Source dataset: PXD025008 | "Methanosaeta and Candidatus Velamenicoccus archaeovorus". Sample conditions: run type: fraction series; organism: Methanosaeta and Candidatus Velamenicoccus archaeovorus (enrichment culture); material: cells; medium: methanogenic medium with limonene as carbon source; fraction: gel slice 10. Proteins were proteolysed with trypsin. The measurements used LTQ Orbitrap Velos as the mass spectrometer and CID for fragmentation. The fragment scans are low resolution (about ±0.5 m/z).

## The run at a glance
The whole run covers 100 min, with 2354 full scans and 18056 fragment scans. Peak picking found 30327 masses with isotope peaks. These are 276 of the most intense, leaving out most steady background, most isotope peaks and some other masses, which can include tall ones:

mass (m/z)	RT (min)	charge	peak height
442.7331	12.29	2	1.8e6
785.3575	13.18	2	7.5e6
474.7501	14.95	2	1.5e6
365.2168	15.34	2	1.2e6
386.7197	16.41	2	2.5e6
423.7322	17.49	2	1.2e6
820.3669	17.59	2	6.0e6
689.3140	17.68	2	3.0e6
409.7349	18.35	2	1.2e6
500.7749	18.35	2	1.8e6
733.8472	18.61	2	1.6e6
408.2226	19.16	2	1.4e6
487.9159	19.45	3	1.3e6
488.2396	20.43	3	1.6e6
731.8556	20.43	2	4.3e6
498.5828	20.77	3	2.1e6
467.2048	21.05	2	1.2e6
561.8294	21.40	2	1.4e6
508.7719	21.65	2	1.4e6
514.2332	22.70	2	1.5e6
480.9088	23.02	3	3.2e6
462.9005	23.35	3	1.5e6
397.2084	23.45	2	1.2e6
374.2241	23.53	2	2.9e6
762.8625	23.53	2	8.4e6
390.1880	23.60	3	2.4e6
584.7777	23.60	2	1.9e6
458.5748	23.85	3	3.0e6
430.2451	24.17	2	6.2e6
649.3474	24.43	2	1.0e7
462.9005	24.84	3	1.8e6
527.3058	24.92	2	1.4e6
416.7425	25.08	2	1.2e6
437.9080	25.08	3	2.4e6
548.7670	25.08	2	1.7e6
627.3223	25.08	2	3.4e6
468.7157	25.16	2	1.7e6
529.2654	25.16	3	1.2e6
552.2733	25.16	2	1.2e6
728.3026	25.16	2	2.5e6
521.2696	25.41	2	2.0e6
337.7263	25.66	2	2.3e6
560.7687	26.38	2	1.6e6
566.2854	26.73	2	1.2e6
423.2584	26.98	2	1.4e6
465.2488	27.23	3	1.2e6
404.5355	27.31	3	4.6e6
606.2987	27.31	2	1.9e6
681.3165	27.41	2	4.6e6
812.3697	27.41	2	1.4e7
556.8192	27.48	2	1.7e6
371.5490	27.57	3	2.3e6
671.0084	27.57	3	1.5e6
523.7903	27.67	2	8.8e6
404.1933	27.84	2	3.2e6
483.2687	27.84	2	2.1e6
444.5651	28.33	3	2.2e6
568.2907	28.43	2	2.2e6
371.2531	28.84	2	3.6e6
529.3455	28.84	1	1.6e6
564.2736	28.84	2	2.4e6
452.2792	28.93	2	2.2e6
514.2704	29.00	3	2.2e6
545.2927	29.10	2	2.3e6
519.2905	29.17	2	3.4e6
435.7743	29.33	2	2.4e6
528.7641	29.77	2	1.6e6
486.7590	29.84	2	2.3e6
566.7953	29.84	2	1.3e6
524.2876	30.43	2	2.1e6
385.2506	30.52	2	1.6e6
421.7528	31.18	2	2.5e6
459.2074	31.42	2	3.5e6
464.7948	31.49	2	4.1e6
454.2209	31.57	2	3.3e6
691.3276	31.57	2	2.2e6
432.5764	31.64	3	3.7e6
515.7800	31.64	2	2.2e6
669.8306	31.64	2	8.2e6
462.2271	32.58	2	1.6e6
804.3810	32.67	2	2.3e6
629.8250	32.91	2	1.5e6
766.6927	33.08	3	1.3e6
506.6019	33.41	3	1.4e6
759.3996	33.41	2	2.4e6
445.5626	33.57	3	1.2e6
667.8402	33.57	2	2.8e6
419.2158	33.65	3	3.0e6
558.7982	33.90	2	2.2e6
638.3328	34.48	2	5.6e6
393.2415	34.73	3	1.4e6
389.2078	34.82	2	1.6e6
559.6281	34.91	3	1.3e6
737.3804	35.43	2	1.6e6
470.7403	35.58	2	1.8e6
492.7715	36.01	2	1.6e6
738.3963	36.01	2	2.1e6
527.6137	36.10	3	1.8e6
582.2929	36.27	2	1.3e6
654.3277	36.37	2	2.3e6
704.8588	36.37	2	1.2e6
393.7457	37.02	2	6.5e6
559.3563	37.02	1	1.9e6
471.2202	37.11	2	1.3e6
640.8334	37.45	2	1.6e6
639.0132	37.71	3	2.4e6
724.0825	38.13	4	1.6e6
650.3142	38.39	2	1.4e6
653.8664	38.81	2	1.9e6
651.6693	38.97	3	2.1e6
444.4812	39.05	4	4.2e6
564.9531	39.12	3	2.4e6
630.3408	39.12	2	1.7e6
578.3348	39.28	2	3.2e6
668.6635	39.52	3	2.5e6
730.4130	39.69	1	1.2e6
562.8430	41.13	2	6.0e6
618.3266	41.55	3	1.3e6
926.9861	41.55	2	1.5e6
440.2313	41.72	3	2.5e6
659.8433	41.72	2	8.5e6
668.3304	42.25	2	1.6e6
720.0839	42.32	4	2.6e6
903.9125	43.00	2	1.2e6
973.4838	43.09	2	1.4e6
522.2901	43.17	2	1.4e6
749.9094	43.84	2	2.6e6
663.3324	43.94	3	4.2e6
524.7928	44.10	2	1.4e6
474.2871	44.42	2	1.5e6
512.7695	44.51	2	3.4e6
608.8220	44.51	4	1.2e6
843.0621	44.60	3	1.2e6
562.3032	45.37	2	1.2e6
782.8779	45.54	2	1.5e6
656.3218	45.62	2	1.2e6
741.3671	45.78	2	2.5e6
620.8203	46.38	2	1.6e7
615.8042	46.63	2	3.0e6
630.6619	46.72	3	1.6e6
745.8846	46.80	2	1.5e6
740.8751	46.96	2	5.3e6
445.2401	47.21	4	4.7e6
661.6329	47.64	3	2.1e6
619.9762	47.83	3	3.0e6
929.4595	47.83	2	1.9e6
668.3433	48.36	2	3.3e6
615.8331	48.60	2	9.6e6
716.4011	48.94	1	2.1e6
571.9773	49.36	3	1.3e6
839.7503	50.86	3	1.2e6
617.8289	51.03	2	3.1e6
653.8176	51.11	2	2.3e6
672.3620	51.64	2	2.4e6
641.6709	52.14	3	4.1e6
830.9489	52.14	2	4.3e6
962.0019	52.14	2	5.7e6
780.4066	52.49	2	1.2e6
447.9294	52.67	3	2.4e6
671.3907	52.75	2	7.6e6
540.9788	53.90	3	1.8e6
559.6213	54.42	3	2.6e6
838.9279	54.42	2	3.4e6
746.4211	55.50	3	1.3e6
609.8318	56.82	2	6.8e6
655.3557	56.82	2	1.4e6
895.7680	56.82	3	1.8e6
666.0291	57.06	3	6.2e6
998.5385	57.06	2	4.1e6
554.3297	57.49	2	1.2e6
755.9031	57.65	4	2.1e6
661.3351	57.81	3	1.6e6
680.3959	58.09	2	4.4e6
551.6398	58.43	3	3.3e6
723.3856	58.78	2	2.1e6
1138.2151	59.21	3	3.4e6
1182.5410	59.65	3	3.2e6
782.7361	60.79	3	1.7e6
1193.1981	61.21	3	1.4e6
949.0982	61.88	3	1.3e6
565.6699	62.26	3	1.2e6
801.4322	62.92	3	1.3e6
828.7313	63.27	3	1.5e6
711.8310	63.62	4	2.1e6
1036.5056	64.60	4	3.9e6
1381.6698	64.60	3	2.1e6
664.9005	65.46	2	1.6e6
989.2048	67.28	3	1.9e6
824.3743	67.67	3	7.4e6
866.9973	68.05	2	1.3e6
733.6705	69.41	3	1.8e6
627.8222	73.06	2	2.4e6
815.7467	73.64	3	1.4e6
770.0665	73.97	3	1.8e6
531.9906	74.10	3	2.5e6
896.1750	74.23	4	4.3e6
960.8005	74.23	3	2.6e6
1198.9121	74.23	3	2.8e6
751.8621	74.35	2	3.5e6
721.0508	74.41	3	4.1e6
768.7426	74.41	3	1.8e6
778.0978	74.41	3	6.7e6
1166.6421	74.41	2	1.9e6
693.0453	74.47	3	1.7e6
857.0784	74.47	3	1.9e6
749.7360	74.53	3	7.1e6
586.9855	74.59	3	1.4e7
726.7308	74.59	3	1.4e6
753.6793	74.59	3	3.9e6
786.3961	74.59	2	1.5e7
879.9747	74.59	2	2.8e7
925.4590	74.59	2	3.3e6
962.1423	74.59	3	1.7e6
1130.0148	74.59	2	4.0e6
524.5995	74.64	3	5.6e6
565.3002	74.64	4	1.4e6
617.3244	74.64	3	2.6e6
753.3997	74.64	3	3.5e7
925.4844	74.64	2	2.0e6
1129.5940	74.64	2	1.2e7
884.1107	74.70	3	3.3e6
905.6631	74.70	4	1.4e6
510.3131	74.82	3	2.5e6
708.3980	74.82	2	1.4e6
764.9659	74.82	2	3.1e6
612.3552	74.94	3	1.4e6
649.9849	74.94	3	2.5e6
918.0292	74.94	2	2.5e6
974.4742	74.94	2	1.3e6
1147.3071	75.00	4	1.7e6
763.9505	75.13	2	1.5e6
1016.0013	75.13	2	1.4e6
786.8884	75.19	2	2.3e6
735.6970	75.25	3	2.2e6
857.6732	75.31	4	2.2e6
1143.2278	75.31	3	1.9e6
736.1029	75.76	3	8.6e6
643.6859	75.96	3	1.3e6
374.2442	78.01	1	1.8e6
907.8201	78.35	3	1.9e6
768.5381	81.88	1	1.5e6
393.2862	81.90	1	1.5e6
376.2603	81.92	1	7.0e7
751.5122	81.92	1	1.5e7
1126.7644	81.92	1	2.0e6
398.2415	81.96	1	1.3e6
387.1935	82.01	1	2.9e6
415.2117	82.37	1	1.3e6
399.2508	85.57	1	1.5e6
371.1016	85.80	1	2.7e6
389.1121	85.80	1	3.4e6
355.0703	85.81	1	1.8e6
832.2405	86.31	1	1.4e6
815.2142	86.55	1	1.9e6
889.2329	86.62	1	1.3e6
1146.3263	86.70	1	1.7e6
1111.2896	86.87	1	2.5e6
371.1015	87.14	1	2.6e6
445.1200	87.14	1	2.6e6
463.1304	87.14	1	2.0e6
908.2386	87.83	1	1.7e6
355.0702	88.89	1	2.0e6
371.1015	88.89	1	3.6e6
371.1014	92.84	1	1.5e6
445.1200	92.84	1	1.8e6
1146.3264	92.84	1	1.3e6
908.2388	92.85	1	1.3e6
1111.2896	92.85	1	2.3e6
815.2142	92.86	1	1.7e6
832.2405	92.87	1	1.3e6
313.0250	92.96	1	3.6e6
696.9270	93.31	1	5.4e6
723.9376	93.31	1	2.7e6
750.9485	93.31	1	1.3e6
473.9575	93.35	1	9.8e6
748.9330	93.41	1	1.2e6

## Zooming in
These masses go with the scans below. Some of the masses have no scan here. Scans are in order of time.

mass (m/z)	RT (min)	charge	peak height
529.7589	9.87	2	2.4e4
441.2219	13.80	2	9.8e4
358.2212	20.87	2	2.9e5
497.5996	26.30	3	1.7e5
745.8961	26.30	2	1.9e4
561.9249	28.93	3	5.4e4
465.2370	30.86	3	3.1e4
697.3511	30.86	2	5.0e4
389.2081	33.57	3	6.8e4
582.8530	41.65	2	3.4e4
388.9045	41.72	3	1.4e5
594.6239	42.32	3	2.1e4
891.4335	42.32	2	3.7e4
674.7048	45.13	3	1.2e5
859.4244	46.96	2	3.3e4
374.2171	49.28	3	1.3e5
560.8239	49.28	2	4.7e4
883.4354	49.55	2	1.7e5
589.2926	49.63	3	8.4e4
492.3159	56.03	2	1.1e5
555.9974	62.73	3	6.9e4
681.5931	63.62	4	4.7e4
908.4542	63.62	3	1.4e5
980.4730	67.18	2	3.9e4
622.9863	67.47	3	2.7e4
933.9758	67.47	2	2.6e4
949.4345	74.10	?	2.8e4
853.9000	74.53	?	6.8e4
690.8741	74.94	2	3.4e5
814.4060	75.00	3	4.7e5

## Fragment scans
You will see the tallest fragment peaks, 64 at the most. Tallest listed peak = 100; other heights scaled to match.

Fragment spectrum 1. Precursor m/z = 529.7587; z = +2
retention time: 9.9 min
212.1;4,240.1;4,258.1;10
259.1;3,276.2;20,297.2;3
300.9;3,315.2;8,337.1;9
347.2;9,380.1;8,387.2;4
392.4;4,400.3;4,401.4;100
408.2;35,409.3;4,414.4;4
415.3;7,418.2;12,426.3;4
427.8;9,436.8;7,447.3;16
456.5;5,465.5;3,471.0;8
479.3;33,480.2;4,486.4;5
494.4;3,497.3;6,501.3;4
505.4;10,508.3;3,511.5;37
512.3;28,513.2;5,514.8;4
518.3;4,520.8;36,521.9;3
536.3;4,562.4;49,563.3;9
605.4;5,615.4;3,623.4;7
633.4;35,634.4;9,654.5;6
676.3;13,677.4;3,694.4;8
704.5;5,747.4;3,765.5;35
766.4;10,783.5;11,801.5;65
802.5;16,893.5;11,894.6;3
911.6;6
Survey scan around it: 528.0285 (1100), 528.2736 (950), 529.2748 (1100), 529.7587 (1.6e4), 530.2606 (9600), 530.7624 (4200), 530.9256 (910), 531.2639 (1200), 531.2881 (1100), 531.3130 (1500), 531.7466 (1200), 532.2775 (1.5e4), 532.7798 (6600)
Ions assigned:
- 276.2: y2+
- 347.2: y3+
- 418.2: y4+
- 505.4: y5+
- 562.4: y6+
- 633.4: y7+
- 704.5: y8+
- 801.5: y9+
- 401.4: y9++
- 258.1: b3+
- 426.3: b5+
- 497.3: b6+
- 783.5: b10+
- 400.3: y4-H2O+
- 615.4: y7-H2O+
- 427.8: y10-H2O++
- 240.1: b3-H2O+
- 337.1: b4-H2O+
- 408.2: b5-H2O+
- 479.3: b6-H2O+
- 536.3: b7-H2O+
- 623.4: b8-H2O+
- 694.4: b9-H2O+
- 765.5: b10-H2O+
- 893.5: b11-H2O+
- 520.8: precursor-H2O++
- 409.3: b5-H2O+ M+1
- 480.2: b6-H2O+ M+1
- 563.3: y6+ M+1
- 634.4: y7+ M+1
- 766.4: b10-H2O+ M+1
- 802.5: y9+ M+1
Best candidate: EGAPAAGSAAKE (99%)

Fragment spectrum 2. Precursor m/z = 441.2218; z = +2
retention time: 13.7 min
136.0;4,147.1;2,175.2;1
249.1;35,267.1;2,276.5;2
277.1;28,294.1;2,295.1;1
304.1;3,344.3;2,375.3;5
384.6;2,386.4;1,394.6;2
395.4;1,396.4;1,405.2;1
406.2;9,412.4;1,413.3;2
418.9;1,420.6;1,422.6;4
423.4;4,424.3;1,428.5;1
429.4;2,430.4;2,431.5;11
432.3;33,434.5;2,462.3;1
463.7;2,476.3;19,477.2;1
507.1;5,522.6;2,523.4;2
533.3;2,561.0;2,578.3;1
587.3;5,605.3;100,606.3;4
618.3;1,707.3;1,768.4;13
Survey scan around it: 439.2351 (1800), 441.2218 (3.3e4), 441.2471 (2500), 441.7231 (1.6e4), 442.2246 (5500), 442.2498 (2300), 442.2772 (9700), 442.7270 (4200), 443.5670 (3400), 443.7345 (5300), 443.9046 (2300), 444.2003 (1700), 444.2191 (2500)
Ions assigned:
- 304.1: y2+
- 375.3: y3+
- 476.3: y4+
- 605.3: y5+
- 768.4: y6+
- 384.6: y6++
- 277.1: b2+
- 406.2: b3+
- 507.1: b4+
- 587.3: y5-H2O+
- 294.1: y5-H2O++
- 249.1: a2+
- 432.3: precursor-H2O++
- 136.0: immonium Y
- 477.2: y4+ M+1
- 606.3: y5+ M+1
Best candidate: IYETAER (99%)

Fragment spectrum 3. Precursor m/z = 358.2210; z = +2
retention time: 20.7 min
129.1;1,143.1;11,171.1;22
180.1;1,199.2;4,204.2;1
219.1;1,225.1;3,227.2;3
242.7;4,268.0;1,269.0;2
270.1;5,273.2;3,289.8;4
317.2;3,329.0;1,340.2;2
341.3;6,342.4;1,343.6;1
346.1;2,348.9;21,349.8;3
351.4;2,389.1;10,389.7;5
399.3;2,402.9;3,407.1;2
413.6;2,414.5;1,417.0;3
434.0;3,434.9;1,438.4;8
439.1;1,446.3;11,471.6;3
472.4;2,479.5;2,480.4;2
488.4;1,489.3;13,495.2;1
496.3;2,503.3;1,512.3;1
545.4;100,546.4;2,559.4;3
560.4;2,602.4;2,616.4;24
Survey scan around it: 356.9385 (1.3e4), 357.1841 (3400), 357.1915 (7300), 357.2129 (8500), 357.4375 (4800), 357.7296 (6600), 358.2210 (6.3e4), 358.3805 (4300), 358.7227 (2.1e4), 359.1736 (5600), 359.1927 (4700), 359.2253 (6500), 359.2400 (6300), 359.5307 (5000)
Ions assigned:
- 317.2: y3+
- 446.3: y4+
- 545.4: y5+
- 273.2: y5++
- 616.4: y6+
- 171.1: b2+
- 270.1: b3+
- 143.1: a2+
- 546.4: y5+ M+1
Best candidate: VAVELGK (98%)

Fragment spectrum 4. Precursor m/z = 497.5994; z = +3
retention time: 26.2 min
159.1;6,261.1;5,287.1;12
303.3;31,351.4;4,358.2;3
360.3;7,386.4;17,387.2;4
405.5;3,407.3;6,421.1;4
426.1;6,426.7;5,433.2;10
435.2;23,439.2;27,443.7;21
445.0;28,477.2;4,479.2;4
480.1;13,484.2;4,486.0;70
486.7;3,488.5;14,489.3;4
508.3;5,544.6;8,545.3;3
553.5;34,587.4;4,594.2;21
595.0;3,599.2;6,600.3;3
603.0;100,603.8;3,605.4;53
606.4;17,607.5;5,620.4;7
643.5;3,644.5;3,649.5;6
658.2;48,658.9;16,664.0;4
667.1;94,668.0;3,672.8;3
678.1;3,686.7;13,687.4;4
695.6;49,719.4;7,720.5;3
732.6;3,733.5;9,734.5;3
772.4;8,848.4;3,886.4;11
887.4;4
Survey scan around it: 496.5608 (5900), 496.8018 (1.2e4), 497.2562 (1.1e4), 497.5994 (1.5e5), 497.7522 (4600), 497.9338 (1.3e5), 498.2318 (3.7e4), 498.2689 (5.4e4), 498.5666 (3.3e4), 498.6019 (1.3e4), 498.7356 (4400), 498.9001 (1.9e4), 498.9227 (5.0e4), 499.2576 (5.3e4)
Ions assigned:
- 407.3: y3+
- 508.3: y4+
- 605.4: y5+
- 303.3: y5++
- 719.4: y6+
- 360.3: y6++
- 848.4: y7+
- 553.5: y9++
- 603.0: y10++
- 667.1: y11++
- 445.0: y11+++
- 695.6: y12++
- 159.1: b2+
- 287.1: b3+
- 643.5: b6+
- 772.4: b7+
- 886.4: b8+
- 443.7: b8++
- 672.8: b12++
- 587.4: y5-H2O+
- 480.1: y8-H2O++
- 606.4: y5+ M+1
- 720.5: y6+ M+1
- 887.4: b8+ M+1
Best candidate: TGQVKEENPTFLK (99%)

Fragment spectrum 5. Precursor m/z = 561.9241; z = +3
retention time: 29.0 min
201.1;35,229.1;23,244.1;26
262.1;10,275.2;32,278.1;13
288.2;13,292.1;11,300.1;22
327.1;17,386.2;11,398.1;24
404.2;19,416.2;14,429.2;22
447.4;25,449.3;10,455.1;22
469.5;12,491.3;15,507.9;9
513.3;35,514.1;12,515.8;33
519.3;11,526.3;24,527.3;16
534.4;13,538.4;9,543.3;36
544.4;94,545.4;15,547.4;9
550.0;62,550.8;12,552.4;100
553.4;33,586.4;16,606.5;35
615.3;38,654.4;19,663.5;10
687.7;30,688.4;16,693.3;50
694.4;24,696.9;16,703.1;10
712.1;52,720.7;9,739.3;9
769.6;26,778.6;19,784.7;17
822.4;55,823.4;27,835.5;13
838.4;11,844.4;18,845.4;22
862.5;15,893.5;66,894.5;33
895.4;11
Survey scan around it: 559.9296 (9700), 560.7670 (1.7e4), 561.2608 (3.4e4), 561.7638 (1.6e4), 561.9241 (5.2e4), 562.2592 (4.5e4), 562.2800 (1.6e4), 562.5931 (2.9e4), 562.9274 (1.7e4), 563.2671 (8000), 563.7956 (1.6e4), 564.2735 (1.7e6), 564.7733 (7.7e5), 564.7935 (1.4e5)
Ions assigned: none made
Best candidate: unknown

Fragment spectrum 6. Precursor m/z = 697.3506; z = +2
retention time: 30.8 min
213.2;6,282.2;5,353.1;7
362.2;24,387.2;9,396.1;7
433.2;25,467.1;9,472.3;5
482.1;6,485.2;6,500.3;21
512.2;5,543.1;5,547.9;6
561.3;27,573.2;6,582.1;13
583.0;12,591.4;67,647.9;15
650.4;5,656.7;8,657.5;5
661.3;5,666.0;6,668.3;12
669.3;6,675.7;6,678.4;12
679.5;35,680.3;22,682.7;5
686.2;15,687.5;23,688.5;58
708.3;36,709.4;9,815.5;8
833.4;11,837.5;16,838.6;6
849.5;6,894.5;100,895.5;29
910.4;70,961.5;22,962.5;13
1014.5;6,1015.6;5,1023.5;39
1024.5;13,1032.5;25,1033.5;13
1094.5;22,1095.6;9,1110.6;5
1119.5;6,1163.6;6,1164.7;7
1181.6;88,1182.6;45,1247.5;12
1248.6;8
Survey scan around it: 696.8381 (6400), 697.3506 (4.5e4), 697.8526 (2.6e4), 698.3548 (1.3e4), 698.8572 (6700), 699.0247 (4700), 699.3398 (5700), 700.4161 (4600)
Ions assigned:
- 362.2: y3+
- 433.2: y4+
- 561.3: y5+
- 708.3: y6+
- 837.5: y7+
- 894.5: y8+
- 1023.5: y9+
- 512.2: y9++
- 1094.5: y10+
- 547.9: y10++
- 1181.6: y11+
- 591.4: y11++
- 647.9: y12++
- 213.2: b2+
- 500.3: b5+
- 686.2: b7+
- 833.4: b8+
- 961.5: b9+
- 1032.5: b10+
- 1119.5: b11+
- 1247.5: b12+
- 1163.6: y11-H2O+
- 1164.7: y11-NH3+
- 282.2: b3-H2O+
- 353.1: b4-H2O+
- 668.3: b7-H2O+
- 815.5: b8-H2O+
- 1014.5: b10-H2O+
- 472.3: a5+
- 688.5: precursor-H2O++
- 709.4: y6+ M+1
- 838.6: y7+ M+1
- 895.5: y8+ M+1
- 962.5: b9+ M+1
- 1024.5: y9+ M+1
- 1033.5: b10+ M+1
- 1095.6: y10+ M+1
- 1182.6: y11+ M+1
- 1248.6: b12+ M+1
Best candidate: VISAEGEFQASQK (99%)

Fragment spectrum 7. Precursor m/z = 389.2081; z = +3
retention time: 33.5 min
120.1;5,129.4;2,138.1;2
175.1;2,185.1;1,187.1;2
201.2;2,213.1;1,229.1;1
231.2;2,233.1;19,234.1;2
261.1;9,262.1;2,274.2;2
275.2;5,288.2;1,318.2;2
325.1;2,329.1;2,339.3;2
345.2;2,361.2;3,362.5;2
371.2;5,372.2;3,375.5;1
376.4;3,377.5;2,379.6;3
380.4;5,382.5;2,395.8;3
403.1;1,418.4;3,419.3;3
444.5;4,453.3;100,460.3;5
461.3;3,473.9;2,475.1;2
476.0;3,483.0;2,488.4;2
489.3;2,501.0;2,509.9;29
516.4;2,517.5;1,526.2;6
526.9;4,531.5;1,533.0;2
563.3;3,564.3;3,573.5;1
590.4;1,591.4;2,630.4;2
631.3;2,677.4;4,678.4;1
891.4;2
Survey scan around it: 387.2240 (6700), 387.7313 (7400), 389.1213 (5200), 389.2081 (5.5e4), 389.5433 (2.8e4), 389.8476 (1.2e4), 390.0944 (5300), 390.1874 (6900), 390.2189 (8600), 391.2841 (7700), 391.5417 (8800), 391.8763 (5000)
Ions assigned:
- 275.2: y2+
- 138.1: y2++
- 231.2: y4++
- 590.4: y5+
- 677.4: y6+
- 395.8: y7++
- 453.3: y8++
- 509.9: y9++
- 261.1: b2+
- 489.3: b4+
- 891.4: b8+
- 233.1: a2+
- 678.4: y6+ M+1
Best candidate: FLDISEADKK (99%)

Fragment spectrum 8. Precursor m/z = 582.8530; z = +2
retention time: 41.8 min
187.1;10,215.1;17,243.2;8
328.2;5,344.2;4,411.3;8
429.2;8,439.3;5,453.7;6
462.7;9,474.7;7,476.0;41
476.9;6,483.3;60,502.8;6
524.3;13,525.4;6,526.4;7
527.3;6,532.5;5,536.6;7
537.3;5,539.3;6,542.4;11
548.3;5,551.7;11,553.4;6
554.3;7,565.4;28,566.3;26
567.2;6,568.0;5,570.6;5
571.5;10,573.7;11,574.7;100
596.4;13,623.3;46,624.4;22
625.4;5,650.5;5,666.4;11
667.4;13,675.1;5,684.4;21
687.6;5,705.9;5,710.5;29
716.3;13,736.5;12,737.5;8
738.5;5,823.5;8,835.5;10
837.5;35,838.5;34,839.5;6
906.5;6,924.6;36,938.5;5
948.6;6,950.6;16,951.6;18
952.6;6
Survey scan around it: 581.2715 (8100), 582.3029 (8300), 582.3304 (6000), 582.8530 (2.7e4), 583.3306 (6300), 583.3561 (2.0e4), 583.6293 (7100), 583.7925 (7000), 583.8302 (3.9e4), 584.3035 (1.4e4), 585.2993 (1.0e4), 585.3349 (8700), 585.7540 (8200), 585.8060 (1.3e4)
Ions assigned:
- 526.4: y4+
- 623.3: y5+
- 736.5: y6+
- 837.5: y7+
- 950.6: y8+
- 476.0: y8++
- 532.5: y9++
- 215.1: b2+
- 328.2: b3+
- 429.2: b4+
- 542.4: b5+
- 243.2: y2-NH3+
- 411.3: b4-H2O+
- 524.3: b5-H2O+
- 187.1: a2+
- 573.7: precursor-H2O++
- 574.7: precursor-NH3++
- 624.4: y5+ M+1
Best candidate: TLITLPEHLK (99%)

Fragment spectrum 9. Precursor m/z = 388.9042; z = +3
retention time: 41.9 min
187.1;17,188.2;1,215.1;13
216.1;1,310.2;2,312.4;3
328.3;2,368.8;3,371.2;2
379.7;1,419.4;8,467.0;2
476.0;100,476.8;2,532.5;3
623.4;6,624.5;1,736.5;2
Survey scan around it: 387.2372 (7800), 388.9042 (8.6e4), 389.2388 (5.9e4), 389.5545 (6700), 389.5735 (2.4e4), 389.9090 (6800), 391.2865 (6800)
Same neutral mass as scan 8, in a different charge state and at about the same time. Recurring here: scan 8's b2+, y5+, y6+, y8++ and y9++.
Ions assigned:
- 623.4: y5+
- 312.4: y5++
- 736.5: y6+
- 368.8: y6++
- 419.4: y7++
- 476.0: y8++
- 532.5: y9++
- 215.1: b2+
- 467.0: y8-H2O++
- 187.1: a2+
- 624.5: y5+ M+1
Best candidate: TLITLPEHLK (99%)

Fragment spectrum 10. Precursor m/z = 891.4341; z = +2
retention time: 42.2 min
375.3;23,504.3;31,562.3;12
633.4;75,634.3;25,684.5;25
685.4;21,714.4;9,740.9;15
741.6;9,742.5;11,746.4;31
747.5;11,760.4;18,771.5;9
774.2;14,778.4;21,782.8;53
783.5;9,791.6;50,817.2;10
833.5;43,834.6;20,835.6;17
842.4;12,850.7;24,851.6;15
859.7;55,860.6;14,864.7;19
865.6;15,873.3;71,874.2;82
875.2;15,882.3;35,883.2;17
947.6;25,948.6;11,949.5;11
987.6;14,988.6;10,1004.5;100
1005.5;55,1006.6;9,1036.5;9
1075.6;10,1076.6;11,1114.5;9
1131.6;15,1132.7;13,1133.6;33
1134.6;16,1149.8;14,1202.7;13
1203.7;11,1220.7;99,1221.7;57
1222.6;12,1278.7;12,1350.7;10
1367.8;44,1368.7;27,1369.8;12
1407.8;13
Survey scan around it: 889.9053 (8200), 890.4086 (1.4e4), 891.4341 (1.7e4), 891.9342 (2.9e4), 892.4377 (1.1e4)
Ions assigned:
- 375.3: y3+
- 504.3: y4+
- 633.4: y5+
- 746.4: y6+
- 833.5: y7+
- 947.6: y8+
- 1004.5: y9+
- 1133.6: y10+
- 1220.7: y11+
- 1367.8: y12+
- 684.5: y12++
- 740.9: y13++
- 791.6: y14++
- 562.3: b5+
- 778.4: b7+
- 949.5: b9+
- 1036.5: b10+
- 1278.7: b12+
- 760.4: b7-H2O+
- 1131.6: b11-H2O+
- 882.3: precursor-H2O++
- 634.3: y5+ M+1
- 747.5: y6+ M+1
- 834.6: y7+ M+1
- 948.6: y8+ M+1
- 1005.5: y9+ M+1
- 1132.7: b11-H2O+ M+1
- 1134.6: y10+ M+1
- 1221.7: y11+ M+1
- 1368.7: y12+ M+1
Best candidate: ISTLM[Oxidation]SEGNSIEETVR (99%)

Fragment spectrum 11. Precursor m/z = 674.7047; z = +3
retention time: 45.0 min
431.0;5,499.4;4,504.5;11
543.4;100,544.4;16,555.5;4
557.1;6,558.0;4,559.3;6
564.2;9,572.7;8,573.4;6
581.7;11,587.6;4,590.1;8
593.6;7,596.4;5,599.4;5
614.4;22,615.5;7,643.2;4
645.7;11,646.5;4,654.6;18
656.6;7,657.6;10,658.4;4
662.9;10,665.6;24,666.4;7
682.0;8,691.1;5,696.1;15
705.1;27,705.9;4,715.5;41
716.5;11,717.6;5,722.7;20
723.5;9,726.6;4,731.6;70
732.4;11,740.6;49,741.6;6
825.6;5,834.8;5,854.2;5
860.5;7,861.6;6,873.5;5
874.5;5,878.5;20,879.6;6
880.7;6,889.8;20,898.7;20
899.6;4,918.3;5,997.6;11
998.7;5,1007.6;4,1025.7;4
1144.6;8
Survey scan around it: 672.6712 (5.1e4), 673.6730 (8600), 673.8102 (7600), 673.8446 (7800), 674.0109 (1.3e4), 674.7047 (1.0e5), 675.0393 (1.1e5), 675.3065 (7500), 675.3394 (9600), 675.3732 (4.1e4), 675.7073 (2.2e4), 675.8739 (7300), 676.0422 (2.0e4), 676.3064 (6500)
Ions assigned:
- 543.4: y5+
- 614.4: y6+
- 715.5: y7+
- 878.5: y8+
- 1025.7: y9+
- 898.7: y16++
- 997.6: b9+
- 499.4: b9++
- 1144.6: b10+
- 572.7: b10++
- 654.6: b11++
- 705.1: b12++
- 740.6: b13++
- 596.4: y6-H2O+
- 860.5: y8-H2O+
- 1007.6: y9-H2O+
- 504.5: y9-H2O++
- 889.8: y16-H2O++
- 696.1: b12-H2O++
- 731.6: b13-H2O++
- 544.4: y5+ M+1
- 615.5: y6+ M+1
- 716.5: y7+ M+1
- 879.6: y8+ M+1
- 998.7: b9+ M+1
Best candidate: IIQDNKVSVFYTAPTAVR (90%)

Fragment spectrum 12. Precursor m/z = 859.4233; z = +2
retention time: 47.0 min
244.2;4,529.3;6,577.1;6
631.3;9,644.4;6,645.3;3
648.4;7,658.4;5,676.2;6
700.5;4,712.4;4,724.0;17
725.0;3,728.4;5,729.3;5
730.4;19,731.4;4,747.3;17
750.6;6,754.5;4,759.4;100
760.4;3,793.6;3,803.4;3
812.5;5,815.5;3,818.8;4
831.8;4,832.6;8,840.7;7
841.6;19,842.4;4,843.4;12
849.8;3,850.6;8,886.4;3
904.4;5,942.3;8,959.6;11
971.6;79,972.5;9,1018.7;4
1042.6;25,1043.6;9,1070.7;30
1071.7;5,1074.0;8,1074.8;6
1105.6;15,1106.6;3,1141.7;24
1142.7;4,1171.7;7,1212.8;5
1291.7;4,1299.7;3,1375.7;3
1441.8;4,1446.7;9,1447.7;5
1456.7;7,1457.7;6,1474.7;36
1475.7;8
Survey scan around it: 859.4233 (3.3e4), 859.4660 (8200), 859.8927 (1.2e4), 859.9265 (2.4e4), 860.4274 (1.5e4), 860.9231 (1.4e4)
Ions assigned:
- 244.2: y2+
- 529.3: y5+
- 644.4: y6+
- 759.4: y7+
- 971.6: y9+
- 1070.7: y10+
- 1141.7: y11+
- 1212.8: y12+
- 1441.8: y14+
- 577.1: b5+
- 648.4: b6+
- 747.3: b7+
- 959.6: b9+
- 1375.7: b13+
- 1474.7: b14+
- 631.3: b6-NH3+
- 730.4: b7-NH3+
- 843.4: b8-NH3+
- 1456.7: b14-H2O+
- 1446.7: a14+
- 850.6: precursor-H2O++
- 645.3: y6+ M+1
- 731.4: b7-NH3+ M+1
- 760.4: y7+ M+1
- 972.5: y9+ M+1
- 1071.7: y10+ M+1
- 1142.7: y11+ M+1
- 1475.7: b14+ M+1
Best candidate: FEDNAAVIVDDEGVPK (90%)

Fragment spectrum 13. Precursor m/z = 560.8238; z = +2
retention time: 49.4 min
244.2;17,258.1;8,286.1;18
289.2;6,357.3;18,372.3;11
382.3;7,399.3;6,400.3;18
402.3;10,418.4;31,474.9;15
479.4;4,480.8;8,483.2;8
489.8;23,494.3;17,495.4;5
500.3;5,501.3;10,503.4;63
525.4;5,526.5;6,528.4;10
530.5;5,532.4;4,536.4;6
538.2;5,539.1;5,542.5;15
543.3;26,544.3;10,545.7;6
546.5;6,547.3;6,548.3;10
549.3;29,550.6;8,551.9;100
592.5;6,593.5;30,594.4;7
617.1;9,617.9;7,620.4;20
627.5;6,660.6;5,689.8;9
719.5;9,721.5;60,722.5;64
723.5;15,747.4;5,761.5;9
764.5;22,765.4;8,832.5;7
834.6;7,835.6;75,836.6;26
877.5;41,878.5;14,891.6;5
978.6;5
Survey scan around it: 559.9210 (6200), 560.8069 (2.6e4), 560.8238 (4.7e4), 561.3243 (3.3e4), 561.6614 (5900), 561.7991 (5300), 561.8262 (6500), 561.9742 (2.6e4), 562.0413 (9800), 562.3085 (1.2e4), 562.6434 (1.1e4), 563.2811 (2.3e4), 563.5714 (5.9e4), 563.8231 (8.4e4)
Ions assigned:
- 244.2: y2+
- 357.3: y3+
- 494.3: y4+
- 593.5: y5+
- 722.5: y6+
- 835.6: y7+
- 418.4: y7++
- 474.9: y8++
- 503.4: y9++
- 286.1: b3+
- 399.3: b4+
- 528.4: b5+
- 627.5: b6+
- 764.5: b7+
- 877.5: b8+
- 258.1: a3+
- 500.3: a5+
- 551.9: precursor-H2O++
- 495.4: y4+ M+1
- 594.4: y5+ M+1
- 723.5: y6+ M+1
- 765.4: b7+ M+1
- 836.6: y7+ M+1
- 878.5: b8+ M+1
Best candidate: DGILEVHLPK (99%)

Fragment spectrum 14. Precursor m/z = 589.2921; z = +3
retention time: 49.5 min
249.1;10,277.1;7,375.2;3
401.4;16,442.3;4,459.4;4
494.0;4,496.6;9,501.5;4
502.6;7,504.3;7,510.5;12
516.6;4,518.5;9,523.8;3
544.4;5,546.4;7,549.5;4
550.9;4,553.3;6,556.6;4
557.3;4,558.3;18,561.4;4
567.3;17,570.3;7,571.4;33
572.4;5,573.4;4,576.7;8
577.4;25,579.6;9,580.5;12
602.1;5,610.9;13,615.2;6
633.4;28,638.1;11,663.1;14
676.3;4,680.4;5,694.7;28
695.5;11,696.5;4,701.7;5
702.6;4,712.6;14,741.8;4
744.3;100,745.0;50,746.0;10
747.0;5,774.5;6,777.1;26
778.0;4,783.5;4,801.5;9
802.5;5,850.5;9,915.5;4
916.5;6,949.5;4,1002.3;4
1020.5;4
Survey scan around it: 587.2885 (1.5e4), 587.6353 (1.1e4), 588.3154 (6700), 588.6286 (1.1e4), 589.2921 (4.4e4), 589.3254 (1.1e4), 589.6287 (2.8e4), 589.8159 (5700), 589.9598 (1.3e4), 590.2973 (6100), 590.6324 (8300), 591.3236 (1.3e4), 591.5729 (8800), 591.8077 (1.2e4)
Against scan 10, the neutral mass is about 16.00 Da lighter. Shared peaks include that scan's y3+ and y4+. Moved by the same mass, divided by the ion's charge: scan 10's b5+ to 546.4, b10+ to 1020.5, y12++ to 676.3, y14++ to 783.5.
Ions assigned:
- 375.2: y3+
- 504.3: y4+
- 610.9: y11++
- 676.3: y12++
- 783.5: y14++
- 546.4: b5+
- 1020.5: b10+
- 744.3: b7-H2O+
- 801.5: b8-H2O+
- 401.4: b8-H2O++
- 915.5: b9-H2O+
- 558.3: b11-H2O++ or y10-H2O++
- 567.3: y10++ or b11++
- 633.4: y5+ or b6+
- 802.5: b8-H2O+ M+1
Best candidate: ISTLMSEGNSIEETVR (99%)

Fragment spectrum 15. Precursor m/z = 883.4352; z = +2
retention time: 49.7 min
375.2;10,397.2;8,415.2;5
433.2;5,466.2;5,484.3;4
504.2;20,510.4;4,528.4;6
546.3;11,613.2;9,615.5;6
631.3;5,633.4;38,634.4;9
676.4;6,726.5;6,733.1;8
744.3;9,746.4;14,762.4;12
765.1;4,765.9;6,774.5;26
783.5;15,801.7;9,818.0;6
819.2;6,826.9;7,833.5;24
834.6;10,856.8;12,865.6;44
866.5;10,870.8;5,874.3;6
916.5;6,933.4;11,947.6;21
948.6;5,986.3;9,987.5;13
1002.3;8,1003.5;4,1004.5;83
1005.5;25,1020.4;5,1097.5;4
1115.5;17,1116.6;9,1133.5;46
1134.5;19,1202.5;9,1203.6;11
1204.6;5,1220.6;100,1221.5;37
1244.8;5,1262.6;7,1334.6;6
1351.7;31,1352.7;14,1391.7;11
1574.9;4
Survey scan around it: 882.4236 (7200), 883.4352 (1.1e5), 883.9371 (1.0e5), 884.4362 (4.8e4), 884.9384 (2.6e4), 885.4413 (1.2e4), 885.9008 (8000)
Same neutral mass as scan 14, in a different charge state and at about the same time. Recurring here: scan 14's b5+, b10+, y3+, y4+, y12++ and y14++.
Ions assigned:
- 375.2: y3+
- 504.2: y4+
- 746.4: y6+
- 833.5: y7+
- 947.6: y8+
- 1004.5: y9+
- 1133.5: y10+
- 1220.6: y11+
- 1351.7: y12+
- 676.4: y12++
- 733.1: y13++
- 783.5: y14++
- 826.9: y15++
- 415.2: b4+
- 546.3: b5+
- 762.4: b7+
- 933.4: b9+
- 1020.4: b10+
- 1262.6: b12+
- 1391.7: b13+
- 987.5: y9-NH3+
- 1202.5: y11-H2O+
- 1203.6: y11-NH3+
- 1334.6: y12-NH3+
- 774.5: y14-H2O++
- 818.0: y15-H2O++
- 397.2: b4-H2O+
- 528.4: b5-H2O+
- 744.3: b7-H2O+
- 916.5: b9-NH3+
- 1574.9: b15-NH3+
- 633.4: y5+ or b6+
- 1115.5: b11-H2O+ or y10-H2O+
- 834.6: y7+ M+1
- 948.6: y8+ M+1
- 1005.5: y9+ M+1
- 1134.5: y10+ M+1
- 1204.6: y11-NH3+ M+1
- 1221.5: y11+ M+1
- 1352.7: y12+ M+1
Best candidate: ISTLMSEGNSIEETVR (99%)

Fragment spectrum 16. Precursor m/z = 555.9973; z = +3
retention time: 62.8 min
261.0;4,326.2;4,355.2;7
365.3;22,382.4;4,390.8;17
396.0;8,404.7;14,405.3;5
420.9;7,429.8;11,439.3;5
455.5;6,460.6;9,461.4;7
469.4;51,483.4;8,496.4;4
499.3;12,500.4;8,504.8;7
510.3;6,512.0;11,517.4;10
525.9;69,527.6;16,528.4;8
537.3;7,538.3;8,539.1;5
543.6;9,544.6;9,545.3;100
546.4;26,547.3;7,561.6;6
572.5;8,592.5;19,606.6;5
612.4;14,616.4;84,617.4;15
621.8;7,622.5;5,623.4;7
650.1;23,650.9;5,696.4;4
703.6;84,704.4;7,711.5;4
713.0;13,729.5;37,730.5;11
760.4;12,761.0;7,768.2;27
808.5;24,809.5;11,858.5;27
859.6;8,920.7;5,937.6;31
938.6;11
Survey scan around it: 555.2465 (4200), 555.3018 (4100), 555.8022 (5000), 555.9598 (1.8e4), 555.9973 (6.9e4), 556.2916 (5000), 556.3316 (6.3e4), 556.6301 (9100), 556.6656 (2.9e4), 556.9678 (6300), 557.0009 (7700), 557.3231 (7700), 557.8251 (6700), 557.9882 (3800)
Ions assigned:
- 545.3: y5+
- 616.4: y6+
- 729.5: y7+
- 365.3: y7++
- 858.5: y8+
- 429.8: y8++
- 592.5: y11++
- 713.0: y13++
- 483.4: b4+
- 612.4: b5+
- 808.5: b7+
- 404.7: b7++
- 937.6: b8+
- 469.4: b8++
- 525.9: b9++
- 760.4: b14++
- 768.2: y14-H2O++
- 396.0: b7-H2O++
- 546.4: y5+ M+1
- 617.4: y6+ M+1
- 730.5: y7+ M+1
- 809.5: b7+ M+1
- 859.6: y8+ M+1
- 938.6: b8+ M+1
Best candidate: LKIQEPVEIAGDLLK (99%)

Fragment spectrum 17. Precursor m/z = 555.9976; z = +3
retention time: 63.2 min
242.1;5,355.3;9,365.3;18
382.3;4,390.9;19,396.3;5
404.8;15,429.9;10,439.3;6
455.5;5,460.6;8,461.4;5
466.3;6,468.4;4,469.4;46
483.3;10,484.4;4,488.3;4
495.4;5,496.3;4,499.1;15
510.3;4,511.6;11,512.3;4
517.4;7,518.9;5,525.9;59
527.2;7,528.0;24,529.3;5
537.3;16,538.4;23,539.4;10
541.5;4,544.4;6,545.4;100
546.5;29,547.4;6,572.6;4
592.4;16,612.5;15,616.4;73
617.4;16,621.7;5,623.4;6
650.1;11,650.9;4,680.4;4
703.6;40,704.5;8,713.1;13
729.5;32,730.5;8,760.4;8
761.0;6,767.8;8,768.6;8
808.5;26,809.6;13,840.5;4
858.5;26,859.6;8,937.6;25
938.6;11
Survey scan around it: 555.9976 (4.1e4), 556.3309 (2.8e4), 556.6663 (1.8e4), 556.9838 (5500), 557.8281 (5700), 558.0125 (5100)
The same precursor as scan 16 and at about the same time. Recurring here: that scan's y5+, y6+, y7+, y7++, y8+, y8++, y11++ and y13++.
Ions assigned:
- 488.3: y4+
- 545.4: y5+
- 616.4: y6+
- 729.5: y7+
- 365.3: y7++
- 858.5: y8+
- 429.9: y8++
- 528.0: y10++
- 592.4: y11++
- 713.1: y13++
- 483.3: b4+
- 612.5: b5+
- 808.5: b7+
- 404.8: b7++
- 937.6: b8+
- 469.4: b8++
- 525.9: b9++
- 760.4: b14++
- 840.5: y8-H2O+
- 466.3: b4-NH3+
- 355.3: b3+ or y3-H2O+
- 484.4: b4+ M+1
- 546.5: y5+ M+1
- 617.4: y6+ M+1
- 730.5: y7+ M+1
- 809.6: b7+ M+1
- 859.6: y8+ M+1
- 938.6: b8+ M+1
Best candidate: LKIQEPVEIAGDLLK (99%)

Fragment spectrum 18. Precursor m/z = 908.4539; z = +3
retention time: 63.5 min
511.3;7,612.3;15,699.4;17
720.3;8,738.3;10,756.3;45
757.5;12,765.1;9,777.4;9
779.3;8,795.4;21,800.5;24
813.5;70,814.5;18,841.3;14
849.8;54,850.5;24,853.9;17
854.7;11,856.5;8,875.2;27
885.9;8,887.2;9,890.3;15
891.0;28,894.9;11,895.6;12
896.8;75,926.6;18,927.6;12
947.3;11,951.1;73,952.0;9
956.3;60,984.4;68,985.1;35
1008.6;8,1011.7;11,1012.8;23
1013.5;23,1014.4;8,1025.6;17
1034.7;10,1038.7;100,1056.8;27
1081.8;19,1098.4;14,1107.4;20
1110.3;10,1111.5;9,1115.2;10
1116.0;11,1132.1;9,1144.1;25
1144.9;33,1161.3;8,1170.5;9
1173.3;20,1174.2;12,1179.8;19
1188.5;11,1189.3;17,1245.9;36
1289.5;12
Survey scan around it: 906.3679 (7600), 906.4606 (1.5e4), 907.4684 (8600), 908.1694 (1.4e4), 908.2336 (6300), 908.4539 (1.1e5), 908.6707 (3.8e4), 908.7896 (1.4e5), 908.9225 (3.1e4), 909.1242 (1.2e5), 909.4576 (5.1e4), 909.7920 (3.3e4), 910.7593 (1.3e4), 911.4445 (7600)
Ions assigned:
- 511.3: y4+
- 612.3: y5+
- 699.4: y6+
- 756.3: y7+
- 813.5: y8+
- 926.6: y9+
- 1025.6: y10+
- 765.1: b14++
- 800.5: b15++
- 849.8: b16++
- 956.3: b18++
- 984.4: b19++
- 1056.8: b21++
- 1107.4: b22++
- 1188.5: b23++
- 1245.9: b24++
- 738.3: y7-H2O+
- 795.4: y8-H2O+
- 1008.6: y10-NH3+
- 757.5: y7+ M+1
- 814.5: y8+ M+1
- 927.6: y9+ M+1
Best candidate: NVFQAKPDDVLDADAVVLGGSTYNSK (99%)

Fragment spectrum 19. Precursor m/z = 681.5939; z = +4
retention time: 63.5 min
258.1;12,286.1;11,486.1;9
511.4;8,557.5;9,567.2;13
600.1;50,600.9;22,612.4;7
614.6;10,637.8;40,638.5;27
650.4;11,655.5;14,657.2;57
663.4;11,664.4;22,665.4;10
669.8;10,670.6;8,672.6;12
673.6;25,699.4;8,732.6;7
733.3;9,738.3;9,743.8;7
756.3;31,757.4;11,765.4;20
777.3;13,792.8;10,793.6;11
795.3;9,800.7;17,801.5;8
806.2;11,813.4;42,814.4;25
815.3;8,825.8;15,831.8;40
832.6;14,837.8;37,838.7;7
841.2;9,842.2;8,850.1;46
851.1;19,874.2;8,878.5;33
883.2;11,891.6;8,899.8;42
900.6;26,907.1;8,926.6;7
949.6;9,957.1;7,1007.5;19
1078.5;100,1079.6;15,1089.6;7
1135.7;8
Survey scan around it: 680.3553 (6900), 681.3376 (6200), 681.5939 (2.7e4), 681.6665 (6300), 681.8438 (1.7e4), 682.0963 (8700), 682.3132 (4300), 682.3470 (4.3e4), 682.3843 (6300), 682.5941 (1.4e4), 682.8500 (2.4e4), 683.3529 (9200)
Same neutral mass as scan 18, at another charge and at about the same time. Recurring here: scan 18's b15++, b16++, y4+, y5+, y6+, y7+, y8+ and y9+.
Ions assigned:
- 511.4: y4+
- 612.4: y5+
- 699.4: y6+
- 756.3: y7+
- 813.4: y8+
- 926.6: y9+
- 837.8: y24+++
- 614.6: b11++
- 800.7: b15++
- 850.1: b16++
- 899.8: b17++
- 738.3: y7-H2O+
- 795.3: y8-H2O+
- 1007.5: y10-H2O+
- 757.4: y7+ M+1
- 814.4: y8+ M+1
Best candidate: NVFQAKPDDVLDADAVVLGGSTYNSK (99%)

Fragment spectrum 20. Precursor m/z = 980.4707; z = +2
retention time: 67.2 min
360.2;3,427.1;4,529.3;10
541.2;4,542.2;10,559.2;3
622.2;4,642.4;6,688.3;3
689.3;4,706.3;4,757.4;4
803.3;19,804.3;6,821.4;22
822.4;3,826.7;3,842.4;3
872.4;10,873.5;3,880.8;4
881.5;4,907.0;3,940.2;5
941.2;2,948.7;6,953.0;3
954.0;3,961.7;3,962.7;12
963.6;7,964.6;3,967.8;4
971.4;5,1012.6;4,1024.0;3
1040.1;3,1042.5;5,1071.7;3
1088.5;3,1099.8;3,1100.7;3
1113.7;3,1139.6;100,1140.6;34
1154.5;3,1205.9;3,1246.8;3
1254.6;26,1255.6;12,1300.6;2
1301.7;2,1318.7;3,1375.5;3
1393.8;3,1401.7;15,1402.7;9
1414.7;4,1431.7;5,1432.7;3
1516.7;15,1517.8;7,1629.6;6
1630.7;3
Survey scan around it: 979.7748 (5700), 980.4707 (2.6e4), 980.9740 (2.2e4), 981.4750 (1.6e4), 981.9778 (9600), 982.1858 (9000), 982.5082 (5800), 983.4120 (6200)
Ions assigned:
- 529.3: y5+
- 642.4: y6+
- 757.4: y7+
- 872.4: y8+
- 1042.5: y10+
- 1139.6: y11+
- 1254.6: y12+
- 1401.7: y13+
- 1516.7: y14+
- 559.2: b5+
- 706.3: b6+
- 821.4: b7+
- 1088.5: b10+
- 1318.7: b12+
- 1431.7: b13+
- 427.1: b4-NH3+
- 541.2: b5-H2O+
- 542.2: b5-NH3+
- 688.3: b6-H2O+
- 689.3: b6-NH3+
- 803.3: b7-H2O+
- 1300.6: b12-H2O+
- 1414.7: b13-NH3+
- 971.4: precursor-H2O++
- 822.4: b7+ M+1
- 873.5: y8+ M+1
- 1140.6: y11+ M+1
- 1255.6: y12+ M+1
- 1402.7: y13+ M+1
- 1432.7: b13+ M+1
- 1517.8: y14+ M+1
Best candidate: QAMLDFDPGLDDLPTSPK (99%)

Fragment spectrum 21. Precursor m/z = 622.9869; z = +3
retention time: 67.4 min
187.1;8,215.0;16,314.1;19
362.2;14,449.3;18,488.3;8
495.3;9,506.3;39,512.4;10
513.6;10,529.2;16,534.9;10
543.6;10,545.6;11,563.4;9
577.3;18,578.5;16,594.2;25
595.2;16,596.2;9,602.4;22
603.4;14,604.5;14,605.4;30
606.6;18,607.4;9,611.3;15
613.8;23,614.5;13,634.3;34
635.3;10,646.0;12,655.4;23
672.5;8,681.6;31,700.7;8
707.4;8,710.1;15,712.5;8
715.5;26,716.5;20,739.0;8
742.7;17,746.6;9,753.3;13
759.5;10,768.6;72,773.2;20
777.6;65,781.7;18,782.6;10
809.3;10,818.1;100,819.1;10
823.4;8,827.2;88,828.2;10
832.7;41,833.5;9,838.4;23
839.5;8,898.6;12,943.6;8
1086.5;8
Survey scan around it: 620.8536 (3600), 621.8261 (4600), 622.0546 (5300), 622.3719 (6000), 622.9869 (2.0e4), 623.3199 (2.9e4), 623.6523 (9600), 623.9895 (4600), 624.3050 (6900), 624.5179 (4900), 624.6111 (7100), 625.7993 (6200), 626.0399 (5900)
Ions assigned:
- 362.2: y4+
- 449.3: y5+
- 506.3: y6+
- 577.3: y7+
- 634.3: y8+
- 838.4: y10+
- 563.4: y13++
- 777.6: y17++
- 827.2: y18++
- 314.1: b3+
- 655.4: b6+
- 898.6: b9+
- 1086.5: b11+
- 646.0: b13++
- 681.6: b14++
- 710.1: b15++
- 832.7: b18++
- 768.6: y17-H2O++
- 818.1: y18-H2O++
- 534.9: b11-H2O++
- 700.7: b15-H2O++
- 187.1: y2-NH3+ or a2+
- 672.5: y15++ or b14-H2O++
- 635.3: y8+ M+1
- 839.5: y10+ M+1
Best candidate: TIVPLMSVGMGFGAGSGTGK (99%)

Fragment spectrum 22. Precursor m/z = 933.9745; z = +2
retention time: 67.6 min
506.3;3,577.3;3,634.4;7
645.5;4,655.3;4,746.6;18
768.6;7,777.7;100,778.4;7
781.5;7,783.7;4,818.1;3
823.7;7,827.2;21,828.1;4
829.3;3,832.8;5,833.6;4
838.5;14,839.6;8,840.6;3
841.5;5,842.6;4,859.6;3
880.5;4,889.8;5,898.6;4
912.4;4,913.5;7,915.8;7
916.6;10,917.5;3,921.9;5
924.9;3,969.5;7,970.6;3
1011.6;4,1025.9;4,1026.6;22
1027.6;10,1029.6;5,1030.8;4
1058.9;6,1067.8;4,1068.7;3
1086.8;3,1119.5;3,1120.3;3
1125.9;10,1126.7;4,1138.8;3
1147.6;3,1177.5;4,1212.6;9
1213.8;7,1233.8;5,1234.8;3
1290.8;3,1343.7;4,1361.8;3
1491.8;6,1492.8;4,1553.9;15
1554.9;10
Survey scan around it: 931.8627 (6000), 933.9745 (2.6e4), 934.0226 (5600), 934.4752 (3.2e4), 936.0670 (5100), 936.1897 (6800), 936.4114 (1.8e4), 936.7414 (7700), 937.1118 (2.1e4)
Same neutral mass as scan 21, in a different charge state and at about the same time. Recurring here: that scan's b9+, y6+, y7+, y8+, y10+, y17++ and y18++.
Ions assigned:
- 506.3: y6+
- 577.3: y7+
- 634.4: y8+
- 781.5: y9+
- 838.5: y10+
- 969.5: y11+
- 1026.6: y12+
- 1212.6: y14+
- 1553.9: y17+
- 777.7: y17++
- 827.2: y18++
- 841.5: b8+
- 898.6: b9+
- 1029.6: b10+
- 1233.8: b12+
- 1290.8: b13+
- 1361.8: b14+
- 823.7: b8-H2O+
- 1011.6: b10-H2O+
- 839.6: y10+ M+1
- 970.6: y11+ M+1
- 1027.6: y12+ M+1
- 1213.8: y14+ M+1
- 1234.8: b12+ M+1
- 1554.9: y17+ M+1
Best candidate: TIVPLMSVGMGFGAGSGTGK (99%)

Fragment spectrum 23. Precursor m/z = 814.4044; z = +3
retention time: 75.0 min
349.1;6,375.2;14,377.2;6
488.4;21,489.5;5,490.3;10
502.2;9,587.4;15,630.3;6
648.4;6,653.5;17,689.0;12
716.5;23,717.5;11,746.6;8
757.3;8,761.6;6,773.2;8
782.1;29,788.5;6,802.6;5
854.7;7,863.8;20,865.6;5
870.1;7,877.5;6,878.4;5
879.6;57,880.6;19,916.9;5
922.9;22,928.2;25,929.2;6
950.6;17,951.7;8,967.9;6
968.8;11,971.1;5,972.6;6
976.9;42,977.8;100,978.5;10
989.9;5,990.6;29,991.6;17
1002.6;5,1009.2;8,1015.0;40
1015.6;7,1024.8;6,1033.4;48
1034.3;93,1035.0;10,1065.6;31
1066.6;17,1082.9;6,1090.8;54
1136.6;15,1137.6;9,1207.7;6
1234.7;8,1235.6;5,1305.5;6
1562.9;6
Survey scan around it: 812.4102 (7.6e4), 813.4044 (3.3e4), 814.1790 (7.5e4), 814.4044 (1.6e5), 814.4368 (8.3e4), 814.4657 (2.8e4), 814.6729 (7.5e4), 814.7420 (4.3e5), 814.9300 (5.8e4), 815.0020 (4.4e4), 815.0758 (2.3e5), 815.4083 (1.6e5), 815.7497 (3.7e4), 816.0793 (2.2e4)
Ions assigned:
- 375.2: y3+
- 488.4: y4+
- 587.4: y5+
- 716.5: y6+
- 879.6: y7+
- 950.6: y8+
- 1065.6: y9+
- 1136.6: y10+
- 1207.7: y11+
- 976.9: y19++
- 1033.4: y20++
- 377.2: b4+
- 490.3: b5+
- 648.4: b7+
- 877.5: b10+
- 990.6: b11+
- 1234.7: b13+
- 653.5: b14++
- 689.0: b15++
- 746.6: b16++
- 1562.9: b17+
- 782.1: b17++
- 863.8: b18++
- 928.2: b19++
- 977.8: b20++
- 1034.3: b21++
- 1090.8: b22++
- 630.3: b7-H2O+
- 788.5: b9-H2O+
- 972.6: b11-H2O+
- 773.2: b17-H2O++
- 489.5: y4+ M+1
- 717.5: y6+ M+1
- 880.6: y7+ M+1
- 951.7: y8+ M+1
- 991.6: b11+ M+1
- 1066.6: y9+ M+1
- 1137.6: y10+ M+1
- 1235.6: b13+ M+1
Best candidate: GYGVIGTSAAIDEAADAYEVLLDK (99%)

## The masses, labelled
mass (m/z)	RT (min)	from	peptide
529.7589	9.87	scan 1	EGAPAAGSAAKE
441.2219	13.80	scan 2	IYETAER
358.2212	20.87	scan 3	VAVELGK
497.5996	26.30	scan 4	TGQVKEENPTFLK
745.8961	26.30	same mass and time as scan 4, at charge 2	TGQVKEENPTFLK
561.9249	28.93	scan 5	not assigned
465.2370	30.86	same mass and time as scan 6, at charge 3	VISAEGEFQASQK
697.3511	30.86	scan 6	VISAEGEFQASQK
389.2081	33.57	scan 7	FLDISEADKK
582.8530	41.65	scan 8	TLITLPEHLK
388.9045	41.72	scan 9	TLITLPEHLK
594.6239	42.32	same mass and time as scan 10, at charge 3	ISTLM[Oxidation]SEGNSIEETVR
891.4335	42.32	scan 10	ISTLM[Oxidation]SEGNSIEETVR
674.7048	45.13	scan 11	IIQDNKVSVFYTAPTAVR
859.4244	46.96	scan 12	FEDNAAVIVDDEGVPK
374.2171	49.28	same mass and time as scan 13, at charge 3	DGILEVHLPK
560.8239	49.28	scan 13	DGILEVHLPK
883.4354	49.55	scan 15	ISTLMSEGNSIEETVR
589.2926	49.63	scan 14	ISTLMSEGNSIEETVR
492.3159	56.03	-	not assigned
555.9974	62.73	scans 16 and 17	LKIQEPVEIAGDLLK
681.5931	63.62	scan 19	NVFQAKPDDVLDADAVVLGGSTYNSK
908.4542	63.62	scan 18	NVFQAKPDDVLDADAVVLGGSTYNSK
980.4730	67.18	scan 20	QAMLDFDPGLDDLPTSPK
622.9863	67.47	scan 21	TIVPLMSVGMGFGAGSGTGK
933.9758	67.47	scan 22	TIVPLMSVGMGFGAGSGTGK
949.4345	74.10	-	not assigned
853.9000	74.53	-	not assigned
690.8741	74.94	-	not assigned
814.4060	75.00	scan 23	GYGVIGTSAAIDEAADAYEVLLDK